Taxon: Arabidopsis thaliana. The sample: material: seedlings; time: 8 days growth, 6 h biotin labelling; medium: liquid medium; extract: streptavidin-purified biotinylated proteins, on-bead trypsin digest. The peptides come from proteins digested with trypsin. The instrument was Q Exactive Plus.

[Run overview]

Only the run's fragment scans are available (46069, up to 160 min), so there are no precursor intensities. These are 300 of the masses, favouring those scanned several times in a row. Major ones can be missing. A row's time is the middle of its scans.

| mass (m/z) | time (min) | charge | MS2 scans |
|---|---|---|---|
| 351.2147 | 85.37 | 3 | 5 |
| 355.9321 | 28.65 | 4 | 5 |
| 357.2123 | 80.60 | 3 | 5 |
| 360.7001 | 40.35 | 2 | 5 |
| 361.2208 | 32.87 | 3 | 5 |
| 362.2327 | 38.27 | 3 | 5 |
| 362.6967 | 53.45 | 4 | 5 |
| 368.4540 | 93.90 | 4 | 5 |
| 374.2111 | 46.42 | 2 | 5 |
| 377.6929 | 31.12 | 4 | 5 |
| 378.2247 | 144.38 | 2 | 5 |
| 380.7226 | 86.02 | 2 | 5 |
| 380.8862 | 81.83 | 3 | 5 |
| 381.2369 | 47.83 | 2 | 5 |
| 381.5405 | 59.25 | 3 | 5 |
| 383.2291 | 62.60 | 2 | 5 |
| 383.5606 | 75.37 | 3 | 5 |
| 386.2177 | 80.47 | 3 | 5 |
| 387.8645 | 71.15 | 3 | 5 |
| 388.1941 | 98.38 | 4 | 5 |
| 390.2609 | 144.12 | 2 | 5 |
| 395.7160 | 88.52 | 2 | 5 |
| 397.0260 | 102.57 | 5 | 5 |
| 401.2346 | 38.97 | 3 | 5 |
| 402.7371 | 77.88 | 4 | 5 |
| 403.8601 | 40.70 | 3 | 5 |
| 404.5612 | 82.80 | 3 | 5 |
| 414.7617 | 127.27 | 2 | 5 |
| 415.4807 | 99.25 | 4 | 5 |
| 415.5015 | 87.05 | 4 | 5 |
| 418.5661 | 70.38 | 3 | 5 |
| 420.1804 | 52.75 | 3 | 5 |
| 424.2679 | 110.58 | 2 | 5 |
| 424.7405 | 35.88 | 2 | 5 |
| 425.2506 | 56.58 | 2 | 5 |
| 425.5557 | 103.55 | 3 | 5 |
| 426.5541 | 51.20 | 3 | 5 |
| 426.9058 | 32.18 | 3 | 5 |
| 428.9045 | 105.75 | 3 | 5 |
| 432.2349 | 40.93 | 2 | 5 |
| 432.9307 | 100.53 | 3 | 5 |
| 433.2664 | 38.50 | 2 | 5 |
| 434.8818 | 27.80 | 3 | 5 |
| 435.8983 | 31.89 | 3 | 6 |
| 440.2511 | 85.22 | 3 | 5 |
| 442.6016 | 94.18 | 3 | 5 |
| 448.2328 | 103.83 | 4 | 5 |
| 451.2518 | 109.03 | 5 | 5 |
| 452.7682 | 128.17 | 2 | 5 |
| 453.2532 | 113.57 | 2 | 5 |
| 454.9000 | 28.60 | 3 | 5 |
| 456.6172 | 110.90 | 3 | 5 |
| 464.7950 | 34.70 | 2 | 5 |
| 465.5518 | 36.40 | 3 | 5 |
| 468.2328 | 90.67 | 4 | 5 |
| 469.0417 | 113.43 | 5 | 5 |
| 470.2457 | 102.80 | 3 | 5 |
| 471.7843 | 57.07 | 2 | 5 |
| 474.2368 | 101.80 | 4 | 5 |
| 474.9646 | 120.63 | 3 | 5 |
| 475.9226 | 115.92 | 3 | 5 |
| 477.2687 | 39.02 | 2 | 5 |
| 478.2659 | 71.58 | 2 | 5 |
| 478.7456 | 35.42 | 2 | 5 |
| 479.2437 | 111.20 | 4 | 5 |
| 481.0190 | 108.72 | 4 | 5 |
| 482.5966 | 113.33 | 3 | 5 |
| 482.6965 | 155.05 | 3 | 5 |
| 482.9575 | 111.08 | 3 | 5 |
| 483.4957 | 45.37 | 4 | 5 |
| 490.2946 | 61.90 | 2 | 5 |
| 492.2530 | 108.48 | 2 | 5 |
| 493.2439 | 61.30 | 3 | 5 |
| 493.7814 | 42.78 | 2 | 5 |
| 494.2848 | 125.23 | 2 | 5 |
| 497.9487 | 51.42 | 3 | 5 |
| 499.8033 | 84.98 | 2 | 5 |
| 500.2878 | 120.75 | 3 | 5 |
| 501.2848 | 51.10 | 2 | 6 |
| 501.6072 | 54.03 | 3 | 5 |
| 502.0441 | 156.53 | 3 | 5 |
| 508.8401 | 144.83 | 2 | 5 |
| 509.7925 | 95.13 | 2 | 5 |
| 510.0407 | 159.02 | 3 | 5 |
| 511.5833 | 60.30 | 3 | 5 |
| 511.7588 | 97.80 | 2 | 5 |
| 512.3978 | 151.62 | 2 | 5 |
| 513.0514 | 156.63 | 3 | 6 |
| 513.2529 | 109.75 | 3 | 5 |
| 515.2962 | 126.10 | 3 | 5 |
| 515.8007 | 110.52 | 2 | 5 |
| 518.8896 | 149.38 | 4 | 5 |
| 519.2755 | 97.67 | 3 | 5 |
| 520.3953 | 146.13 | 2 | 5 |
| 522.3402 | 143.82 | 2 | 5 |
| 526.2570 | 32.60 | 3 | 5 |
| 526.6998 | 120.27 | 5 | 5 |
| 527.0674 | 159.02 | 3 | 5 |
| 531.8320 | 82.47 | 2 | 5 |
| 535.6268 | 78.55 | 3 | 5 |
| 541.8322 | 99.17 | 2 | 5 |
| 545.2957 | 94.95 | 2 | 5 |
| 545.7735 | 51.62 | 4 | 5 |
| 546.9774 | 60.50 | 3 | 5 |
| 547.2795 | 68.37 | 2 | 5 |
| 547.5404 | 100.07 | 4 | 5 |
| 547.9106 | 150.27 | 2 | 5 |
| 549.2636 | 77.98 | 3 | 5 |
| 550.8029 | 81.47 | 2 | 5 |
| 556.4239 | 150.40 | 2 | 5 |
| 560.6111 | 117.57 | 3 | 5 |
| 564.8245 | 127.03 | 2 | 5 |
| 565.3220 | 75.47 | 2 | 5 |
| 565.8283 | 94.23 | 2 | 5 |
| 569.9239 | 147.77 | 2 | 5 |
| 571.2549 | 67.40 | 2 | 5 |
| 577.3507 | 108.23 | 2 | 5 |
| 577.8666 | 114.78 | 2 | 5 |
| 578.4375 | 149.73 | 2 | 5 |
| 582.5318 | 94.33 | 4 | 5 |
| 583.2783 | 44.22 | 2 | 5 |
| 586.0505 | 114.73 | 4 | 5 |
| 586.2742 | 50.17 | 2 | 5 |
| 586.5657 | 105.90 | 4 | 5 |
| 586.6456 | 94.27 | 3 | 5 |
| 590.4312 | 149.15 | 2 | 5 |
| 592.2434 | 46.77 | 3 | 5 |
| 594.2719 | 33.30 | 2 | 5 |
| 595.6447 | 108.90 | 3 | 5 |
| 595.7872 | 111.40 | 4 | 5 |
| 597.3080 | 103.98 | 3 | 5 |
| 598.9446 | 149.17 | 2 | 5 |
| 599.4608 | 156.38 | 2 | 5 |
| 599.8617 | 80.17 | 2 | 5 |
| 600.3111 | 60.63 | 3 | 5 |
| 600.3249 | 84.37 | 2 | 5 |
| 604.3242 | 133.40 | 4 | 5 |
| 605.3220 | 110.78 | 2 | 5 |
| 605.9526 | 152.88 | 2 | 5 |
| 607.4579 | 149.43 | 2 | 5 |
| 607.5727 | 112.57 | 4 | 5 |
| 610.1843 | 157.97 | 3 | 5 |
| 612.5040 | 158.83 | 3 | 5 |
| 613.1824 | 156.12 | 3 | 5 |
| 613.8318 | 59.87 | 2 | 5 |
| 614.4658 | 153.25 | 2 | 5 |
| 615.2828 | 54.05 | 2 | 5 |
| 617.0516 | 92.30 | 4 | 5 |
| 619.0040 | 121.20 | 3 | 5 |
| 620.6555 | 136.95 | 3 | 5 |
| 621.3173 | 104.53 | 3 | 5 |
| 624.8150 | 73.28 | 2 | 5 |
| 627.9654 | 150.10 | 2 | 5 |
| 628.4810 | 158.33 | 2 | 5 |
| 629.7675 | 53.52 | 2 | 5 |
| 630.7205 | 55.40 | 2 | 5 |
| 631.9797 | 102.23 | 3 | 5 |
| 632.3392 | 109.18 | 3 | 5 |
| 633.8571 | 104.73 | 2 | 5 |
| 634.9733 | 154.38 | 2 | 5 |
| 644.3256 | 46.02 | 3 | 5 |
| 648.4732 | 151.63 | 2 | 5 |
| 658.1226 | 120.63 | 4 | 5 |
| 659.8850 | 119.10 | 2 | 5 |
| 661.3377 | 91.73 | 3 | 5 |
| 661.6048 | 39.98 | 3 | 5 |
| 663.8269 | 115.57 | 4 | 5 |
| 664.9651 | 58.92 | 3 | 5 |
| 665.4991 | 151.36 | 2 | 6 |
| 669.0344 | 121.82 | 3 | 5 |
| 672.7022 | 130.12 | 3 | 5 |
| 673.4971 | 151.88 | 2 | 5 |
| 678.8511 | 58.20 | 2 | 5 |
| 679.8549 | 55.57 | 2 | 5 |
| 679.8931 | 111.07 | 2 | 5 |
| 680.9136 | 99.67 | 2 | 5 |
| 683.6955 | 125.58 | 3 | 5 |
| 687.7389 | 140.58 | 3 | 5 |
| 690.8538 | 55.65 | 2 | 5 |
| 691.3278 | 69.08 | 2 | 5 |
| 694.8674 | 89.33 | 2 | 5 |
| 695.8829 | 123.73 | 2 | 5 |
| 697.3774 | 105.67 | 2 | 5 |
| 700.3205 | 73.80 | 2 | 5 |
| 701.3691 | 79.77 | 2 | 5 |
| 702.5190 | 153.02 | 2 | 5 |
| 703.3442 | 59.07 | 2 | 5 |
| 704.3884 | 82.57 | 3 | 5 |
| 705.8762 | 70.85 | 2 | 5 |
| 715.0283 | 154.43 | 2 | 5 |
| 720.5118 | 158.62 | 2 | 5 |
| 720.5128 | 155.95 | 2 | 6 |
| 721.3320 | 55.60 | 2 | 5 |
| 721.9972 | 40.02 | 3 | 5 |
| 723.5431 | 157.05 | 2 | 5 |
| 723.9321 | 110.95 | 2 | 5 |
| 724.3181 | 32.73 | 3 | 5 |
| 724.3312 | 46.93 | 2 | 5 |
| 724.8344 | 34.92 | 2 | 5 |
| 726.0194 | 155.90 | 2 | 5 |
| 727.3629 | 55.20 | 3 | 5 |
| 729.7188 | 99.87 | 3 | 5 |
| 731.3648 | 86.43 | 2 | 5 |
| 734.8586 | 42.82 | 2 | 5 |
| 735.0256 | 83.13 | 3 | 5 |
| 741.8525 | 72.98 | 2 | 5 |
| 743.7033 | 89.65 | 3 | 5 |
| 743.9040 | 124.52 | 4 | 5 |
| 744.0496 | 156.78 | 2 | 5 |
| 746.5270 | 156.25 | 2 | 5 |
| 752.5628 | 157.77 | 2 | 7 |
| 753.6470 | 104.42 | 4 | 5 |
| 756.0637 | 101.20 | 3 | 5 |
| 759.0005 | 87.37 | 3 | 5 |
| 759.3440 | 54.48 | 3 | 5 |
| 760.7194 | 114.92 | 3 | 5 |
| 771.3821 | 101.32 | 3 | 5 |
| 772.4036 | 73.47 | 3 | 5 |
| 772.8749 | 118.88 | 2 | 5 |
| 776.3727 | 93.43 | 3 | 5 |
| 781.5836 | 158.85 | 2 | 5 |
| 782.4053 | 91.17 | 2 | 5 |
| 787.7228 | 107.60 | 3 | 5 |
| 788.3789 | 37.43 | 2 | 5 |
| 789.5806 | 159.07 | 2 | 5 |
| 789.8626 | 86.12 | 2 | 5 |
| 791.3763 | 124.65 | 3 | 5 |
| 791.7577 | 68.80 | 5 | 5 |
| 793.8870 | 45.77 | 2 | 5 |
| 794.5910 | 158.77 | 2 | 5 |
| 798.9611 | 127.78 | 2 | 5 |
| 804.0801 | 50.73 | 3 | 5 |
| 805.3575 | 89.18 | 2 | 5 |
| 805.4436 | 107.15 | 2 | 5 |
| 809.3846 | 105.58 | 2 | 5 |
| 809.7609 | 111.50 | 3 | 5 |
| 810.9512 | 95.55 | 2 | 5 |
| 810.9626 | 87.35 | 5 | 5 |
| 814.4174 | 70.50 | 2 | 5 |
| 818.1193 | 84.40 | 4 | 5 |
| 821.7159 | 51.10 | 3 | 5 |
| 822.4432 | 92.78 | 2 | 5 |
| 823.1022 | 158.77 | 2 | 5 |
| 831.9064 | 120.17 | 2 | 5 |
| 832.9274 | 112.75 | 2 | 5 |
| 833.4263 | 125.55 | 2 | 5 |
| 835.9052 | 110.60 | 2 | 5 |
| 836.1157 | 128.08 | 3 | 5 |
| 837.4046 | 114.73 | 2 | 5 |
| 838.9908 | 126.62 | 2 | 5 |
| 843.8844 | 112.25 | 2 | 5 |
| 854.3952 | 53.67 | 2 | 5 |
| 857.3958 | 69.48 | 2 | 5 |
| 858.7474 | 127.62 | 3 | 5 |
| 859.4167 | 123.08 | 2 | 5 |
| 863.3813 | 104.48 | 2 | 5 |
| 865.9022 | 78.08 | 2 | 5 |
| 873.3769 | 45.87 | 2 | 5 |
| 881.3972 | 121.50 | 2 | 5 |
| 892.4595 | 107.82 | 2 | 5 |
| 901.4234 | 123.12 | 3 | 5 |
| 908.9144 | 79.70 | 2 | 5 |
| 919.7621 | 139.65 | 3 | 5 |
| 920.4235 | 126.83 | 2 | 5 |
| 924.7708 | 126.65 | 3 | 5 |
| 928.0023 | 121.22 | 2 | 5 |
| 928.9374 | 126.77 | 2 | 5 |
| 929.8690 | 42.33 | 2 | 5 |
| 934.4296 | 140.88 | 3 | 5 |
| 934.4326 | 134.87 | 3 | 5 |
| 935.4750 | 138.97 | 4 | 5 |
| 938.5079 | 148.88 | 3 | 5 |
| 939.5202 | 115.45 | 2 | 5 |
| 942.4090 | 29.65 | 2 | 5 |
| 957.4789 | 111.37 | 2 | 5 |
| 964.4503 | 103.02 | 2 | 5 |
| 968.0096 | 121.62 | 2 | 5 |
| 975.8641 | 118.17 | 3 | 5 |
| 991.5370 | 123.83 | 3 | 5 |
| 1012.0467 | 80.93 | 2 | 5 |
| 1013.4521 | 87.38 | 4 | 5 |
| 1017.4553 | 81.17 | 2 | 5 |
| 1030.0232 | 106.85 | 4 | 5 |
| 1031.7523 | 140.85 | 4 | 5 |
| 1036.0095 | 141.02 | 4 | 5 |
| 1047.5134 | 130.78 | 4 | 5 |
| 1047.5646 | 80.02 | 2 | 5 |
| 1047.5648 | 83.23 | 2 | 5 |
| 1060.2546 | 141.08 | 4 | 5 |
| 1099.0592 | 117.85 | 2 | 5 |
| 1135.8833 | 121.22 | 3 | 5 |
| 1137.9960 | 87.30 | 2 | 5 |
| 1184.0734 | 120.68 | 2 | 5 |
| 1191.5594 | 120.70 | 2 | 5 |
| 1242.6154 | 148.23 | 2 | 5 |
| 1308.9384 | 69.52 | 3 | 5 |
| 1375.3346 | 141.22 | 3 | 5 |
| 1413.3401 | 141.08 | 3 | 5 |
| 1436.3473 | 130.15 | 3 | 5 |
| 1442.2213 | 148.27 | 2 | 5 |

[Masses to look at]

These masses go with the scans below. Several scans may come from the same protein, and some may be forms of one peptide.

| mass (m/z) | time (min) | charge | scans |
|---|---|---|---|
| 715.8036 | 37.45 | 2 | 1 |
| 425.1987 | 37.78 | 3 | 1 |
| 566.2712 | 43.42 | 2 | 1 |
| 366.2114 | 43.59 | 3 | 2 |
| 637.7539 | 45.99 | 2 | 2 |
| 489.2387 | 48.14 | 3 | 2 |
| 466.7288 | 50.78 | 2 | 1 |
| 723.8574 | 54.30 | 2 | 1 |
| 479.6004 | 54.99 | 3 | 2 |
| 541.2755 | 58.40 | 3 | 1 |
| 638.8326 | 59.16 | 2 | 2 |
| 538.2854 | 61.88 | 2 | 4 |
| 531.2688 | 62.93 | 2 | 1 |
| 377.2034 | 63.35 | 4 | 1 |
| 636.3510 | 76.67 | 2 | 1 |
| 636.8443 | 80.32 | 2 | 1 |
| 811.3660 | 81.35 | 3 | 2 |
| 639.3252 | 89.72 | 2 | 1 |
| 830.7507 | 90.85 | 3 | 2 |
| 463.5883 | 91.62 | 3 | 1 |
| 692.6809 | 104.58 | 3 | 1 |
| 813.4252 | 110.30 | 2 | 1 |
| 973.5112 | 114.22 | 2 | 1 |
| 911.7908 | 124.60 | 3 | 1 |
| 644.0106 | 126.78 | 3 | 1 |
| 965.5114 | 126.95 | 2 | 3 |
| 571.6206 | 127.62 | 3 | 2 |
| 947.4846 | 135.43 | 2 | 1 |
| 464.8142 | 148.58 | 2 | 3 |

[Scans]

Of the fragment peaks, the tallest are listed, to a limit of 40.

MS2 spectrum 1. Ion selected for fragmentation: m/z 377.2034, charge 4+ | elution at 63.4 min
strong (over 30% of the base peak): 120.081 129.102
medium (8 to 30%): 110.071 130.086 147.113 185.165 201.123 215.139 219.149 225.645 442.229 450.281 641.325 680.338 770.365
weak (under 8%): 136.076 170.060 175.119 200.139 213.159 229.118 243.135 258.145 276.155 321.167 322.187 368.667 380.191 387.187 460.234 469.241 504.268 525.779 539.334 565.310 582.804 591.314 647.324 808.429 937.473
Peak assignments:
* 120.08 = immonium F
* 129.10 = y1-H2O
* 185.17 = a2
* 147.11 = y1
* 450.28 = y3
* 201.12 = VE-CO internal
* 130.09 = y1-NH3
* 215.14 = LE-CO internal
* 680.34 = y5
* 225.65 = y3++
* 647.32 = y10++
* 582.80 = y9++
* 229.12 = VE internal
* 258.15 = EK internal
* 213.16 = b2
* 243.14 = LE internal
* 460.23 = y7-H2O++
* 525.78 = y8++
* 808.43 = y6
* 937.47 = y7
* 565.31 = y4
* 469.24 = y7++
Matches: {"LVENLEKDDFRK": "firm, 99%"}

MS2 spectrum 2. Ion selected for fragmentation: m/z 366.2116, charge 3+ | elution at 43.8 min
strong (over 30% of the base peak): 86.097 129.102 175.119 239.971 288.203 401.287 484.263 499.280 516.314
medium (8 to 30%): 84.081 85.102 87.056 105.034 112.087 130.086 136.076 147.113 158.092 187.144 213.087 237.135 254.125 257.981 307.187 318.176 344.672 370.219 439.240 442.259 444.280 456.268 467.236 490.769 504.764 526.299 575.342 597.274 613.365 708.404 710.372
Peak assignments:
* 499.28 = y8++
* 401.29 = y3
* 86.10 = immonium L/I
* 175.12 = y1
* 516.31 = y4
* 484.26 = b4
* 288.20 = y2
* 467.24 = b4-NH3
* 307.19 = y5++
* 613.37 = y5
* 370.22 = b3
* 490.77 = y8-NH3++
* 213.09 = PD internal
* 442.26 = y7++
* 456.27 = a4
* 87.06 = immonium N
* 112.09 = immonium R-NH3
* 158.09 = y1-NH3
Matches: {"VNRNPDLIR": "firm, 99%"}

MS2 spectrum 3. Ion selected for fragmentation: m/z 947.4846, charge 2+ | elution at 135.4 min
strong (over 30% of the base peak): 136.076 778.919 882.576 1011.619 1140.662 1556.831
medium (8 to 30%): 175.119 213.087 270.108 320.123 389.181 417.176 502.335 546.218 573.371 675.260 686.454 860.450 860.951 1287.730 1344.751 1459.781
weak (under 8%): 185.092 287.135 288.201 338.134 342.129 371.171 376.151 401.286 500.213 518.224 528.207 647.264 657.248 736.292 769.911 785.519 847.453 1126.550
Peak assignments:
* 882.58 = y8
* 136.08 = immonium Y
* 1140.66 = y10
* 1011.62 = y9
* 778.92 = y14++
* 1556.83 = y14
* 1344.75 = y12
* 675.26 = PDGFEE internal
* 573.37 = y5
* 270.11 = PDG internal
* 1459.78 = y13
* 320.12 = b3-H2O
* 213.09 = PD internal
* 546.22 = PDGFE internal
* 860.95 = y15++ isotope
* 417.18 = b4-H2O
* 1287.73 = y11
* 686.45 = y6
* 175.12 = y1
* 860.45 = y15++
* 502.34 = y4
* 769.91 = y14-H2O++
* 185.09 = PD-CO internal
* 376.15 = YPD internal
* 401.29 = y3
* 288.20 = y2
* 785.52 = y7
* 338.13 = b3
* 736.29 = b7-H2O
Matches: {"SSYPDGFEEPVIATLLR": "firm, 99%"}

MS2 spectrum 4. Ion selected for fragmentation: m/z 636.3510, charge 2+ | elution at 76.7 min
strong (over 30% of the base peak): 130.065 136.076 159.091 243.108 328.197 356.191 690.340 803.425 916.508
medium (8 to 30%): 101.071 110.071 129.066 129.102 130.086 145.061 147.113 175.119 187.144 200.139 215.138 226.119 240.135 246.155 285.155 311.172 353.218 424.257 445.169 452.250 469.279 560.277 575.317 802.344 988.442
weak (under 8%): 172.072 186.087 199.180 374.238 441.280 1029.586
Peak assignments:
* 243.11 = b3
* 916.51 = y9
* 803.43 = y8
* 690.34 = y7
* 328.20 = a4
* 356.19 = b4
* 129.10 = y1-H2O
* 575.32 = y6
* 129.07 = b2
* 147.11 = y1
* 101.07 = a2
* 452.25 = b5-NH3
* 285.16 = GNI internal
* 130.09 = y1-NH3
* 469.28 = b5
* 172.07 = GN internal
* 441.28 = a5
* 1029.59 = y10
* 374.24 = y4
Matches: {"AGNILLDSNGAVK": "firm, 99%"}

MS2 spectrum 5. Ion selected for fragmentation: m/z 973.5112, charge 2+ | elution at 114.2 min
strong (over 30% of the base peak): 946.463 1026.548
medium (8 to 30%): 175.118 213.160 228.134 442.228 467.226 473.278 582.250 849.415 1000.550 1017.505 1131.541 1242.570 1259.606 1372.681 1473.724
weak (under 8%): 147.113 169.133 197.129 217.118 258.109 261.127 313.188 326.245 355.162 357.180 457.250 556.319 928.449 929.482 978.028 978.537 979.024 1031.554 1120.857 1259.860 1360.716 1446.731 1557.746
Peak assignments:
* 946.46 = y8
* 1131.54 = y10
* 1473.72 = y13
* 1017.51 = y9
* 1259.61 = y11
* 849.42 = y7
* 213.16 = b2
* 1372.68 = y12
* 1242.57 = y11-NH3
* 467.23 = y3
* 473.28 = b4
* 175.12 = y1
* 1000.55 = b9
* 582.25 = y4
* 326.25 = b3
* 556.32 = b5-H2O
* 928.45 = y8-H2O
* 261.13 = LM(+15.99) internal
Matches: {"VLLM(+15.99)TLQNAPPGLDYER": "firm, 99%"}

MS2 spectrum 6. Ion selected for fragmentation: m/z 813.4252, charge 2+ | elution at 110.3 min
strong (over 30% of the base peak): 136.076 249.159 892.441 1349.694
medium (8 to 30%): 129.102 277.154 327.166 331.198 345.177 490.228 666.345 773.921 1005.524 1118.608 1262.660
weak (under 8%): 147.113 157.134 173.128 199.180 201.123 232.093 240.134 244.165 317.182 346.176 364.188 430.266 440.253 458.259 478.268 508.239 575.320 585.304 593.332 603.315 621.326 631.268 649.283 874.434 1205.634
Peak assignments:
* 892.44 = y8
* 249.16 = a2
* 136.08 = immonium Y
* 1349.69 = y13
* 1005.52 = y9
* 277.15 = b2
* 345.18 = LSGS internal
* 1118.61 = y10
* 1262.66 = y12
* 490.23 = b5-H2O
* 666.35 = y6
* 331.20 = y3
* 129.10 = y1-H2O
* 346.18 = b3-H2O
* 649.28 = PESTFS internal
* 244.17 = y2
* 1205.63 = y11
* 508.24 = b5
* 201.12 = LS internal
* 232.09 = SGS internal
* 364.19 = b3
* 593.33 = a6
* 621.33 = b6
* 147.11 = y1
* 874.43 = y8-H2O
* 173.13 = LS-CO internal
* 478.27 = y4
Matches: {"YLSGSIIPESTFSPK": "firm, 99%"}

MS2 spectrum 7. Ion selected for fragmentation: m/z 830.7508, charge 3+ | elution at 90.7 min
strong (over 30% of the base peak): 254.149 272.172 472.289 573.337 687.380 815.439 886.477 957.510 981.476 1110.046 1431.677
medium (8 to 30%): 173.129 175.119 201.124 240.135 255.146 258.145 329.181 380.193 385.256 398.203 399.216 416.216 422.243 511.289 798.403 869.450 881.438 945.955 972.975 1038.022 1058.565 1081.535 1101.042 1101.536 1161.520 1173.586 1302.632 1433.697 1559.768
Peak assignments:
* 886.48 = y8
* 272.17 = y2
* 687.38 = y6
* 815.44 = y7
* 1110.05 = b22++
* 957.51 = y9
* 981.48 = y18++
* 573.34 = y5
* 472.29 = y4
* 254.15 = b3-H2O
* 1431.68 = y13
* 1173.59 = y11
* 511.29 = b6-H2O
* 1058.57 = y10
* 329.18 = b4
* 1101.54 = b22-NH3++
* 1302.63 = y12
* 1081.54 = y20++
* 385.26 = y3
* 881.44 = y16++
* 258.15 = KE internal
* 1038.02 = y19++
* 945.96 = y17++
* 398.20 = b5-H2O
* 175.12 = y1
* 173.13 = SI-CO internal
* 255.15 = y2-NH3
* 1101.04 = b22-H2O++
* 201.12 = SI internal
* 416.22 = b5
* 1559.77 = y14
* 399.22 = y7-H2O++
* 869.45 = y8-NH3
* 240.14 = KE-H2O internal
Matches: {"ASIGSLAETTKEEDTAAQNTSLPR": "firm, 99%"}

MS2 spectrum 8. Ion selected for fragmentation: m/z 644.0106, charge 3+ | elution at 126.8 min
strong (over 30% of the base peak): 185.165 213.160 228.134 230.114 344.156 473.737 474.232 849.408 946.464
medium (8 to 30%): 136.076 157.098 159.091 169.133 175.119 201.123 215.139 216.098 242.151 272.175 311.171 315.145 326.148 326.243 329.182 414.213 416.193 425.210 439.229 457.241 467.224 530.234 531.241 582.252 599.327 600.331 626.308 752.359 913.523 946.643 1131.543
Compared with scan 5, this peptide measures about 16.00 Da lighter. Shared peaks include scan 5's b2, b3, y1, y3, y4, y7, y8 and y10.
Peak assignments:
* 946.46 = y8
* 849.41 = y7
* 473.74 = y8++
* 185.17 = a2
* 213.16 = b2
* 467.22 = y3
* 136.08 = immonium Y
* 1131.54 = y10
* 457.24 = TLQN internal
* 752.36 = y6
* 326.24 = b3
* 425.21 = y7++
* 175.12 = y1
* 215.14 = TL internal
* 242.15 = LQ internal
* 582.25 = y4
* 913.52 = b8
Matches: {"VLLMTLQNAPPGLDYER": "firm, 99%"}

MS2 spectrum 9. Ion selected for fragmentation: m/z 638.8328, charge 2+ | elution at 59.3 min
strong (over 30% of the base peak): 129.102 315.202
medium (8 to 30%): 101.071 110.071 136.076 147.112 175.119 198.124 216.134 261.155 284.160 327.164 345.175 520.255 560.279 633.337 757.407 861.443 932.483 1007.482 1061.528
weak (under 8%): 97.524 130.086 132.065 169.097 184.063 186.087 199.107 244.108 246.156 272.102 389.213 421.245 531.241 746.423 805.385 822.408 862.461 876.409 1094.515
Peak assignments:
* 129.10 = y1-H2O
* 1061.53 = y9
* 147.11 = y1
* 216.13 = b2
* 520.26 = y4
* 932.48 = y8
* 261.16 = y2
* 345.18 = b3
* 861.44 = y7
* 327.16 = b3-H2O
* 757.41 = b7
* 633.34 = y5
* 198.12 = b2-H2O
* 101.07 = immonium Q
* 130.09 = y1-NH3
* 746.42 = y6
* 389.21 = y3
* 199.11 = b2-NH3
* 531.24 = b5
Matches: {"SKEADLLMQNK": "firm, 99%"}

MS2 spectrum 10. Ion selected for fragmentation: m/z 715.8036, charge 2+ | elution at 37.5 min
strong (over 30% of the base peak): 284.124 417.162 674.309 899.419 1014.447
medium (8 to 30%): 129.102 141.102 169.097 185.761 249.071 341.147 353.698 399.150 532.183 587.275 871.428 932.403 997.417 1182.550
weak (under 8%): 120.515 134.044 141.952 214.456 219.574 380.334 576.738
Peak assignments:
* 1014.45 = b9
* 417.16 = y4
* 284.12 = DPA internal
* 899.42 = b8
* 674.31 = b6
* 169.10 = PA internal
* 399.15 = y4-H2O
* 587.28 = b5
* 341.15 = PQD internal
* 249.07 = y2
* 141.10 = PA-CO internal
* 532.18 = y5
* 871.43 = a8
* 997.42 = b9-NH3
* 134.04 = y1
Matches: {"RTAEESPQDPADD": "firm, 99%"}

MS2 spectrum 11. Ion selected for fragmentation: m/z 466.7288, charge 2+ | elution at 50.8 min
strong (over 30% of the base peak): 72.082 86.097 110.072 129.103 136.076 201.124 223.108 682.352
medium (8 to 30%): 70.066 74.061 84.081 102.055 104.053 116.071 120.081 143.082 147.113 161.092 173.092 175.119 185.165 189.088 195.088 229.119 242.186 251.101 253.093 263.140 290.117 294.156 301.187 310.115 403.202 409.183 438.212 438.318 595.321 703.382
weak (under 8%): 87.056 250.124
Peak assignments:
* 223.11 = a2
* 682.35 = y6
* 86.10 = immonium L/I
* 136.08 = immonium Y
* 595.32 = y5
* 251.10 = b2
* 175.12 = y1
Matches: {"SYSGSLYR": "good, 90%"}

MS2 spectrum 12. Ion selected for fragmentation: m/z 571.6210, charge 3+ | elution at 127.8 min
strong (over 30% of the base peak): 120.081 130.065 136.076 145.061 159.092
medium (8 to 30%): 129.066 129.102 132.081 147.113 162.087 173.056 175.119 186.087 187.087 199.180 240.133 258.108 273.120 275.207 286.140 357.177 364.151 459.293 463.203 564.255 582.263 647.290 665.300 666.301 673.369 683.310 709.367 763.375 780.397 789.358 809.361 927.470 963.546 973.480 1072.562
Peak assignments:
* 159.09 = immonium W
* 120.08 = immonium F
* 136.08 = immonium Y
* 780.40 = y6
* 709.37 = y5
* 927.47 = y7
* 763.38 = y6-NH3
* 175.12 = y1
Matches: {"M(+15.99)PLLEWFANEYKR": "good, 90%"}

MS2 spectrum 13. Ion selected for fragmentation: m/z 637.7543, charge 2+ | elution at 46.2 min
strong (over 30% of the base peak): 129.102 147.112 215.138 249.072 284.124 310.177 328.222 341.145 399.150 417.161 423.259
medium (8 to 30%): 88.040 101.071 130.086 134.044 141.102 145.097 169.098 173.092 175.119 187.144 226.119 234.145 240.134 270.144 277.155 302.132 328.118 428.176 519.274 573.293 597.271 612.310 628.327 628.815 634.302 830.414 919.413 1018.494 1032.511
Relative to scan 10, this peptide measures about 156.10 Da lighter. The peaks in common include that scan's y1, y2 and y4.
Peak assignments:
* 417.16 = y4
* 341.15 = PQD internal
* 249.07 = y2
* 284.12 = b3-H2O
* 399.15 = y4-H2O
* 428.18 = SPQD internal
* 145.10 = a2
* 101.07 = immonium Q
* 173.09 = b2
* 302.13 = b3
* 134.04 = y1
* 88.04 = immonium D
Matches: {"TAEESPQDPADD": "good, 90%"}

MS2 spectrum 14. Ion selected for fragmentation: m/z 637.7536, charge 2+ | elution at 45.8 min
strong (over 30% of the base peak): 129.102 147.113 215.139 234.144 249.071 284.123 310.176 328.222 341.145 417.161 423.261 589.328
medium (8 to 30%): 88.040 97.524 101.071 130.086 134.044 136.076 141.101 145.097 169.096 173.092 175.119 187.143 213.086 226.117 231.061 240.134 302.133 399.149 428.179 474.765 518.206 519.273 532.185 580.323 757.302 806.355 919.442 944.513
Same precursor as scan 13 and at about the same time. Recurring here: scan 13's b2, b3, y1, y2 and y4.
Peak assignments:
* 341.15 = PQD internal
* 417.16 = y4
* 284.12 = b3-H2O
* 249.07 = y2
* 399.15 = y4-H2O
* 518.21 = b5
* 173.09 = b2
* 532.19 = y5
* 134.04 = y1
* 757.30 = y7
* 302.13 = b3
* 231.06 = y2-H2O
* 101.07 = immonium Q
* 428.18 = SPQD internal
* 88.04 = immonium D
* 145.10 = a2
Matches: {"TAEESPQDPADD": "firm, 99%"}

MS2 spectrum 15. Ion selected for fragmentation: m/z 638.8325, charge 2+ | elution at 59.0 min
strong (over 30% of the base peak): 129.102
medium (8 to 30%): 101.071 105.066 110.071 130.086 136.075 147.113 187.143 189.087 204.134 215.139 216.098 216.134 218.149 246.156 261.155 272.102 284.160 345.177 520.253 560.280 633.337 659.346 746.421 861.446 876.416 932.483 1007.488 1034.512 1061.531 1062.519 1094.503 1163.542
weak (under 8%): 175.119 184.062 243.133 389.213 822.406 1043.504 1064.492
The same precursor as scan 9 and at about the same time. The peaks in common include that scan's y2, y3, y4, y5, y6, y7, y8 and y9.
Peak assignments:
* 129.10 = y1-H2O
* 1061.53 = y9
* 216.13 = b2
* 932.48 = y8
* 147.11 = y1
* 520.25 = y4
* 746.42 = y6
* 345.18 = b3
* 101.07 = immonium Q
* 861.45 = y7
* 261.16 = y2
* 130.09 = y1-NH3
* 633.34 = y5
* 389.21 = y3
Matches: {"SKEADLLMQNK": "firm, 99%"}

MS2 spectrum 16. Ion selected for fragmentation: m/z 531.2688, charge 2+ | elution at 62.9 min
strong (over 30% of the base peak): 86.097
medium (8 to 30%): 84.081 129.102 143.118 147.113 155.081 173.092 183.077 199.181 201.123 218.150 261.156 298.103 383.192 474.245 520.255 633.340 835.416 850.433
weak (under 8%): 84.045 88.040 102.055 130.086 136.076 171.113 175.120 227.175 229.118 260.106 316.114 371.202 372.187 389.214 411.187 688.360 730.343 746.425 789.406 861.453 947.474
Compared with scan 15, the neutral mass is about 215.13 Da lighter. Recurring here: scan 15's y1, y2, y3, y4, y5, y6 and y7.
Peak assignments:
* 86.10 = immonium L/I
* 520.26 = y4
* 633.34 = y5
* 129.10 = y1-H2O
* 199.18 = LL-CO internal
* 173.09 = a2
* 261.16 = y2
* 147.11 = y1
* 298.10 = b3-H2O
* 201.12 = DL-CO internal
* 183.08 = b2-H2O
* 84.08 = immonium K-NH3
* 372.19 = y3-NH3
* 411.19 = b4-H2O
* 389.21 = y3
* 102.06 = a1
* 861.45 = y7
* 84.05 = immonium E-H2O
* 88.04 = immonium D
* 316.11 = b3
* 130.09 = y1-NH3
* 227.18 = LL internal
* 229.12 = DL internal
* 371.20 = y3-H2O
* 260.11 = MQ internal
* 746.43 = y6
Matches: {"EADLLMQNK": "firm, 99%"}

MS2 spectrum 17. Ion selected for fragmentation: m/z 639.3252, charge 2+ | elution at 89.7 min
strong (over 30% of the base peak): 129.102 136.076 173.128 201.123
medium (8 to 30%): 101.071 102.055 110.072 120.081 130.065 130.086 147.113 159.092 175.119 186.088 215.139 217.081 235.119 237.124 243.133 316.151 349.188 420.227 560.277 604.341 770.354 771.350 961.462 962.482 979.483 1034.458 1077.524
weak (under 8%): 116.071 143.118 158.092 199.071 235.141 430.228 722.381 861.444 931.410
Peak assignments:
* 173.13 = a2
* 129.10 = y1-H2O
* 201.12 = b2
* 147.11 = y1
* 1077.52 = y10
* 130.09 = y1-NH3
* 102.06 = immonium E
* 101.07 = immonium Q
* 604.34 = y6
* 420.23 = y4
* 962.48 = y9
* 349.19 = y3
* 316.15 = b3
* 861.44 = y8
Matches: {"SIDTEQALAAMK": "firm, 99%"}

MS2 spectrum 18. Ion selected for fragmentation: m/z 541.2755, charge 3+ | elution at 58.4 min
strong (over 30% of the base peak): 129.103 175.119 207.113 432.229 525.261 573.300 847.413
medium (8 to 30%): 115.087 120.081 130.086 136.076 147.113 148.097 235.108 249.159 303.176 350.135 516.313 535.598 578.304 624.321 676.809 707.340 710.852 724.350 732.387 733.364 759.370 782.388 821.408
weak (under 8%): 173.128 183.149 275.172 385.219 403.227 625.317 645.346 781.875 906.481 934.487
Peak assignments:
* 525.26 = y8++
* 573.30 = b5
* 175.12 = y1
* 432.23 = y6++
* 120.08 = immonium F
* 733.36 = y12++
* 707.34 = y5
* 578.30 = y4
* 759.37 = b7
* 676.81 = y11++
* 724.35 = b12++
* 303.18 = y2
* 535.60 = precursor-NH3+++
Matches: {"RITSDADREFQQR": "firm, 99%"}

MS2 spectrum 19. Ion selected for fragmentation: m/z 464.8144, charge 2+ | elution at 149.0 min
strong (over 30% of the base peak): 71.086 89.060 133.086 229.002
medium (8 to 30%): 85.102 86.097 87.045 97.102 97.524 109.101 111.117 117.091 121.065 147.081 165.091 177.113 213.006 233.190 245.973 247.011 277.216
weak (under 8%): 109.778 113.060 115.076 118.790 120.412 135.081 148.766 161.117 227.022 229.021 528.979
Peak assignments: no assignments
Matches: not identified

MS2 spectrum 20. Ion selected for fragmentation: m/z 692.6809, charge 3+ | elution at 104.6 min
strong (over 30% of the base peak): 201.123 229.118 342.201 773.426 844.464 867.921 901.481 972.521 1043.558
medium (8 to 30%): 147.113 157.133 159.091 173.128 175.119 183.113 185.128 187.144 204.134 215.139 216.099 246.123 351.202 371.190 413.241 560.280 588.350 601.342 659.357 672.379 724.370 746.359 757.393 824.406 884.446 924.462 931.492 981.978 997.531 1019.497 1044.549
Peak assignments:
* 229.12 = b2
* 201.12 = a2
* 867.92 = y15++
* 342.20 = b3
* 981.98 = y17++
* 351.20 = y3
* 924.46 = y16++
* 824.41 = y14++
* 204.13 = y2
* 746.36 = y12++
* 147.11 = y1
* 757.39 = y6
Matches: {"IDISGVNTEKFDDKYFGK": "firm, 99%"}

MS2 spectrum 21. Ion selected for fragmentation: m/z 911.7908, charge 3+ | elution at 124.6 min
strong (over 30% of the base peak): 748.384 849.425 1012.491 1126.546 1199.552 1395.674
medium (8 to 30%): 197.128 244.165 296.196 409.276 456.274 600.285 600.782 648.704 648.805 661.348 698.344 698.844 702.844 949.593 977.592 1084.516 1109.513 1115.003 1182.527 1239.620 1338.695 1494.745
Peak assignments:
* 1199.55 = b9
* 1126.55 = y11
* 849.43 = y9
* 1012.49 = y10
* 1395.67 = b11
* 748.38 = y8
* 1239.62 = y12
* 648.81 = b10++
* 244.17 = y2
* 197.13 = PV internal
* 1494.75 = b12
* 1338.70 = y13
* 600.78 = b9++ isotope
* 1109.51 = y11-NH3
* 1084.52 = b8
* 296.20 = PVV internal
* 600.29 = b9++
* 698.84 = b11++ isotope
* 661.35 = y7
* 1182.53 = b9-NH3
* 698.34 = b11++
* 456.27 = b3
Matches: {"WIRPESEWDPVVLNYTSGTTSAPK": "firm, 99%"}

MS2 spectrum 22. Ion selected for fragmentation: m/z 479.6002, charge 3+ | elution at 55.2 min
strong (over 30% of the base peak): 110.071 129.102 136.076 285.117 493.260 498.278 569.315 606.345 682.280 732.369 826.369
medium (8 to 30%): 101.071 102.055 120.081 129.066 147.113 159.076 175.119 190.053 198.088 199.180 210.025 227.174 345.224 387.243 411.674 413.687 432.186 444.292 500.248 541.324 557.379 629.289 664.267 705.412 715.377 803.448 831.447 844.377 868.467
Peak assignments:
* 136.08 = immonium Y
* 129.10 = y1-H2O
* 569.32 = b5
* 606.35 = y6
* 493.26 = y5
* 498.28 = b4
* 101.07 = immonium Q
* 705.41 = y7
* 147.11 = y1
* 831.45 = b7
* 120.08 = b2-NH3++
* 803.45 = a7
* 541.32 = a5
* 159.08 = GT internal
Matches: {"RVNQAYVIGTSTK": "firm, 99%"}

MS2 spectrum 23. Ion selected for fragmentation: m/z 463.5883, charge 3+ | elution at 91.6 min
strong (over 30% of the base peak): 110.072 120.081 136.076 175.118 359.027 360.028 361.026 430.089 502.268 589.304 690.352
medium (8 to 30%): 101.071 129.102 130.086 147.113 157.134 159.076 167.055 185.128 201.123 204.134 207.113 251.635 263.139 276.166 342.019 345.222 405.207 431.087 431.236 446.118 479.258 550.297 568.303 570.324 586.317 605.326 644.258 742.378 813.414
Peak assignments:
* 589.30 = y5
* 690.35 = y6
* 502.27 = y4
* 175.12 = y1
* 431.24 = y3
* 101.07 = a1
* 568.30 = b6-H2O
* 586.32 = b6
Matches: {"QSVLSAITSAQQR": "firm, 99%"}

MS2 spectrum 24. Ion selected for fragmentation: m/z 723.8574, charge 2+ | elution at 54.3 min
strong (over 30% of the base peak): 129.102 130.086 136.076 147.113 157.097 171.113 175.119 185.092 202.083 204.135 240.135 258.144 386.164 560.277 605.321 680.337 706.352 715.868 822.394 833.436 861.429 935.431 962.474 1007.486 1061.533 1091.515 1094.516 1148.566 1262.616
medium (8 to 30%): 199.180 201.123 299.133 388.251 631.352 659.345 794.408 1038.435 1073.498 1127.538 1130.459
Peak assignments:
* 861.43 = y7
* 157.10 = a2
* 129.10 = y1-H2O
* 258.14 = y2-NH3
* 1061.53 = y9
* 147.11 = y1
* 680.34 = y12++
* 1148.57 = y10
* 1262.62 = y11
* 185.09 = b2
* 386.16 = b4
* 130.09 = y1-NH3
* 299.13 = b3
* 388.25 = y3
* 631.35 = y5
Matches: {"SPNSSITEQDIQK": "firm, 99%"}

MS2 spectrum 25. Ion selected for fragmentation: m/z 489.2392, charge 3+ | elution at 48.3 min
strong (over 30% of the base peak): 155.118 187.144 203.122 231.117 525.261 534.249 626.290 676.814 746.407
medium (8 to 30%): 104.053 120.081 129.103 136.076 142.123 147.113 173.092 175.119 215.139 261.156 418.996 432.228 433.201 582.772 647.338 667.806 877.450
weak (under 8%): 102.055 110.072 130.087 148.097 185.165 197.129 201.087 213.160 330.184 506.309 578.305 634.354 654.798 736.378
Against scan 18, the neutral mass is about 156.11 Da lighter. Recurring here: scan 18's y1, y4, y6++, y8++ and y11++.
Peak assignments:
* 676.81 = y11++
* 626.29 = y10++
* 525.26 = y8++
* 187.14 = a2
* 215.14 = b2
* 175.12 = y1
* 432.23 = y6++
* 120.08 = immonium F
* 582.77 = y9++
* 667.81 = y11-H2O++
* 578.31 = y4
* 197.13 = b2-H2O
* 102.06 = immonium E
Matches: {"ITSDADREFQQR": "firm, 99%"}

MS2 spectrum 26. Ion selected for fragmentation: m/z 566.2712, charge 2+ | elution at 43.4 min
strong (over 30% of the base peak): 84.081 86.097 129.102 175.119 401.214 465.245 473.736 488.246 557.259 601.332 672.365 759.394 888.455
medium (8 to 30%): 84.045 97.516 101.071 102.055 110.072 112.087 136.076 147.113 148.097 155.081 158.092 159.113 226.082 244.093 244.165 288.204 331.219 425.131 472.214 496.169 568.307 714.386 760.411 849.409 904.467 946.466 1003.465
Peak assignments:
* 175.12 = y1
* 86.10 = immonium L/I
* 488.25 = y4
* 557.26 = precursor-H2O++
* 601.33 = y5
* 759.39 = y7
* 888.46 = y8
* 672.37 = y6
* 401.21 = y3
* 158.09 = y1-NH3
* 101.07 = a1
* 112.09 = immonium R-NH3
* 84.05 = immonium E-H2O
* 102.06 = immonium E
* 244.09 = b2
* 226.08 = b2-H2O
* 1003.47 = y9
Matches: {"QDESALSPER": "good, 90%"}

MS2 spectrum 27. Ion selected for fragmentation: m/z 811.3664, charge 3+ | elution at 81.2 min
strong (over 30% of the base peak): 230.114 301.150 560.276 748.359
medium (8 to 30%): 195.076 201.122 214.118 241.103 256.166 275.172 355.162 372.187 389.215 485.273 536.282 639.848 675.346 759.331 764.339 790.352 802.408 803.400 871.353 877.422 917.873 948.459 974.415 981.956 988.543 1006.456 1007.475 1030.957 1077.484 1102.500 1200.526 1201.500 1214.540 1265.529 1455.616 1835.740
Peak assignments:
* 230.11 = b2
* 301.15 = b3
* 748.36 = y6
* 372.19 = b4
* 917.87 = y16++
* 256.17 = AAL internal
* 1030.96 = y18++
* 1077.48 = y9
* 536.28 = y4
* 1006.46 = y8
* 974.42 = y17++
* 485.27 = b5
* 389.22 = y3
* 1214.54 = y10
* 1200.53 = b12-H2O
* 759.33 = y13++
* 275.17 = y2
* 201.12 = IS internal
* 355.16 = b4-NH3
Matches: {"TQAALISDDDTSHAEEPDFNQK": "firm, 99%"}

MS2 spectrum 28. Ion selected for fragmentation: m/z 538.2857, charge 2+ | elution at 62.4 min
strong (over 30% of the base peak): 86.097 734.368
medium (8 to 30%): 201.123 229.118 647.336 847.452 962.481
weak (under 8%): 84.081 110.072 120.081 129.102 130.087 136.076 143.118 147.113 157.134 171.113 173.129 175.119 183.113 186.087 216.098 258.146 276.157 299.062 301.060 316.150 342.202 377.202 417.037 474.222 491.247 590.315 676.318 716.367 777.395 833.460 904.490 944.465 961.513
Compared with scan 20, the neutral mass is about 1000.46 Da lighter. Recurring here: that scan's b2, b3 and y1.
Peak assignments:
* 86.10 = immonium L/I
* 734.37 = y7
* 229.12 = b2
* 201.12 = a2
* 847.45 = y8
* 962.48 = y9
* 647.34 = y6
* 491.25 = y4
* 129.10 = y1-H2O
* 84.08 = immonium K-NH3
* 147.11 = y1
* 377.20 = y3
* 316.15 = DIS internal
* 590.32 = y5
* 342.20 = b3
* 944.47 = y9-H2O
* 276.16 = y2
* 130.09 = y1-NH3
* 216.10 = NT internal
* 258.15 = y2-H2O
* 474.22 = y4-NH3
Matches: {"IDISGVNTEK": "firm, 99%"}

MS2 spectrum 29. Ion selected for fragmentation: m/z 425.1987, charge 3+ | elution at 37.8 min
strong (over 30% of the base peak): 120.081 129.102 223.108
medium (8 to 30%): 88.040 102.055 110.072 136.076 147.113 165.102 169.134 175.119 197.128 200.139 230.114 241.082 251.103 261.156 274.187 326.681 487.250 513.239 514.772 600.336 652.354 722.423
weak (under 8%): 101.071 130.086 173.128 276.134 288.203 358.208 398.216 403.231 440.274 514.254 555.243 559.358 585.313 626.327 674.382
Peak assignments:
* 120.08 = immonium F
* 129.10 = y1-H2O
* 102.06 = immonium E
* 88.04 = immonium D
* 110.07 = immonium H
* 147.11 = y1
* 513.24 = y4
* 261.16 = y2
* 276.13 = b2
* 398.22 = y3
* 101.07 = immonium Q
* 626.33 = y5
* 130.09 = y1-NH3
Matches: {"FQEENLDHNK": "firm, 99%"}

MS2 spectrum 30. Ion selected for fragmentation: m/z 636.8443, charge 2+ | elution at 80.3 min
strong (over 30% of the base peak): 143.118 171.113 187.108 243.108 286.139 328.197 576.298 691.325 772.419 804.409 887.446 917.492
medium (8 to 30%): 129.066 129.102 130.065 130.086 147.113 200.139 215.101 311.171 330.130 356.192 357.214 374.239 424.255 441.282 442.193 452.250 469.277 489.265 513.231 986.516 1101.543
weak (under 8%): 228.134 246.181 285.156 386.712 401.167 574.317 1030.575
Relative to scan 4, this peptide measures about 0.99 Da heavier. Recurring here: scan 4's b2, b3, b4, b5, y1 and y4. Shifted by that mass: that scan's y6 to 576.30, y7 to 691.33, y8 to 804.41, y9 to 917.49, y10 to 1030.58.
Peak assignments:
* 243.11 = b3
* 917.49 = y9
* 143.12 = AV-CO internal
* 804.41 = y8
* 328.20 = a4
* 171.11 = AV internal
* 691.33 = y7
* 576.30 = y6
* 356.19 = b4
* 374.24 = y4
* 147.11 = y1
* 200.14 = NI-CO internal
* 452.25 = b5-NH3
* 489.27 = y5
* 357.21 = y4-NH3
* 129.07 = b2
* 441.28 = a5
* 129.10 = y1-H2O
* 469.28 = b5
* 130.09 = y1-NH3
* 1030.58 = y10
* 246.18 = y2
* 285.16 = GNI internal
* 228.13 = NI internal
Matches: {"AGNILLDSN(+0.98)GAVK": "firm, 99%"}

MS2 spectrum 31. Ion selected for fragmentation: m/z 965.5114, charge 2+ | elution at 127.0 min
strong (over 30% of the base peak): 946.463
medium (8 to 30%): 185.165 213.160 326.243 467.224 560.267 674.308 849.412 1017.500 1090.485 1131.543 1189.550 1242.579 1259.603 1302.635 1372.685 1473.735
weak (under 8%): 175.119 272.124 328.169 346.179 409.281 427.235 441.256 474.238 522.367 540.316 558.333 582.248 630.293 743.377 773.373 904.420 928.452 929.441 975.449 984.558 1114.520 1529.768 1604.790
The same neutral mass as scan 8, in a different charge state and at about the same time. The peaks in common include scan 8's b2, b3, y1, y3, y4, y7, y8 and y10.
Peak assignments:
* 946.46 = y8
* 1131.54 = y10
* 213.16 = b2
* 1259.60 = y11
* 1017.50 = y9
* 326.24 = b3
* 1473.74 = y13
* 1372.69 = y12
* 467.22 = y3
* 849.41 = y7
* 1242.58 = y11-NH3
* 185.17 = a2
* 984.56 = b9
* 328.17 = LMT-H2O internal
* 929.44 = y8-NH3
* 540.32 = b5-H2O
* 928.45 = y8-H2O
* 558.33 = b5
* 582.25 = y4
* 175.12 = y1
* 346.18 = LMT internal
* 1114.52 = y10-NH3
* 474.24 = MTLQ internal
Matches: {"VLLMTLQNAPPGLDYER": "firm, 99%"}
Probable second peptide in the scan: AAEMGGLLVDAMVNPGDGSK [z=2] - b3 272.12, y6 560.27, b7 630.29, y7 674.31, b8 743.38, y9 904.42, y11 1090.49, y12 1189.55, y13 1302.64, y16 1529.77

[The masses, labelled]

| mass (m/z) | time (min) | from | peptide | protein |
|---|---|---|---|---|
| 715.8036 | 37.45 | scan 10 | RTAEESPQDPADD | UspA domain-containing protein (A0A654G180) |
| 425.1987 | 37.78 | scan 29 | FQEENLDHNK | At1g60710 |
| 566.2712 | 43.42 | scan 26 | QDESALSPER | Protein kinase domain-containing protein (A0A384KAM9) |
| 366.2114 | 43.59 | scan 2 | VNRNPDLIR | RPL6A (or a close relative) |
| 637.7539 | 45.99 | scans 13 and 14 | TAEESPQDPADD | UspA domain-containing protein (A0A654G180) |
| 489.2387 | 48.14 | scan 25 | ITSDADREFQQR | Protein kinase domain-containing protein (A0A384KAM9) |
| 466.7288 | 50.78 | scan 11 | SYSGSLYR | Protein kinase domain-containing protein (A0A384KAM9) |
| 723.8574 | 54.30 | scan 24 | SPNSSITEQDIQK | 4CLL7 |
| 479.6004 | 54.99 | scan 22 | RVNQAYVIGTSTK | RPL6A (or a close relative) |
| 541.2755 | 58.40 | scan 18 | RITSDADREFQQR | Protein kinase domain-containing protein (A0A384KAM9) |
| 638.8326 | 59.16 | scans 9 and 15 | SKEADLLMQNK | Protein kinase domain-containing protein (A0A384KAM9) |
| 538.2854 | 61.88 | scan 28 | IDISGVNTEK | RPL6A |
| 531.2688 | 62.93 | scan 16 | EADLLMQNK | Protein kinase domain-containing protein (A0A384KAM9) |
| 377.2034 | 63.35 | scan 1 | LVENLEKDDFRK | At1g60710 |
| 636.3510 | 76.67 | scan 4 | AGNILLDSNGAVK | Protein kinase domain-containing protein (A0A384KAM9) |
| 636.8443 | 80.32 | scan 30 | AGNILLDSN(+0.98)GAVK | Protein kinase domain-containing protein (A0A384KAM9) |
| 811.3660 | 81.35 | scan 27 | TQAALISDDDTSHAEEPDFNQK | Protein kinase domain-containing protein (A0A384KAM9) |
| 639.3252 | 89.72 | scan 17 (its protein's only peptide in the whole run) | SIDTEQALAAMK | At2g47680 (rests on one peptide) |
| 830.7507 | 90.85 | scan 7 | ASIGSLAETTKEEDTAAQNTSLPR | Protein kinase domain-containing protein (A0A384KAM9) |
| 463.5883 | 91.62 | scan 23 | QSVLSAITSAQQR | ERF1-2 (or a close relative) |
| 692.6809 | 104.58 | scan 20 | IDISGVNTEKFDDKYFGK | RPL6A |
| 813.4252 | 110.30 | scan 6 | YLSGSIIPESTFSPK | Protein kinase domain-containing protein (A0A384KAM9) |
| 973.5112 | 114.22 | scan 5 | VLLM(+15.99)TLQNAPPGLDYER | Protein kinase domain-containing protein (A0A384KAM9) |
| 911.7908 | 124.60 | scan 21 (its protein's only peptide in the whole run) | WIRPESEWDPVVLNYTSGTTSAPK | AAE5 (or a close relative) (rests on one peptide) |
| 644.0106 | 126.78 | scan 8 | VLLMTLQNAPPGLDYER | Protein kinase domain-containing protein (A0A384KAM9) |
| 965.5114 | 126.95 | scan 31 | VLLMTLQNAPPGLDYER | Protein kinase domain-containing protein (A0A384KAM9) |
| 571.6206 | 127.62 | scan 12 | M(+15.99)PLLEWFANEYKR | ERF1-2 (or a close relative) |
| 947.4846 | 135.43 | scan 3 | SSYPDGFEEPVIATLLR | Protein kinase domain-containing protein (A0A384KAM9) |
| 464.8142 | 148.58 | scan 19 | unknown | - |

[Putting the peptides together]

- Scans 1 and 29: 2 peptides of Probable aldo-keto reductase 4 (At1g60710, Q93ZN2). These scans cover residues 222-233 and 238-247 of its 345 residues.
- Scans 2, 20, 22 and 28: 4 peptides of Large ribosomal subunit protein eL6z (RPL6A, Q9FZ76). These scans cover residues 10-18 and 133-163 of its 233 residues. 2 of the peptides could also come from a close relative.
- Scans 3, 4, 5, 6, 7, 8, 9, 11, 15, 16, 18, 25, 26, 27, 30 and 31: 12 peptides of Protein kinase domain-containing protein (At5g14720, A0A384KAM9). These scans cover residues 105-121, 142-154, 226-242, 306-316, 344-365, 370-379, 447-470, 479-506 and 513-520 of its 674 residues.
- Scans 10, 13 and 14: 2 peptides of UspA domain-containing protein (AN1_LOCUS22238, A0A654G180). These scans cover residues 163-175 of its 175 residues.
- Scans 12 and 23: 2 peptides of Eukaryotic peptide chain release factor subunit 1-2 (ERF1-2, Q9LPV8). These scans cover residues 66-78 and 371-383 of its 434 residues. Each could also come from a close relative.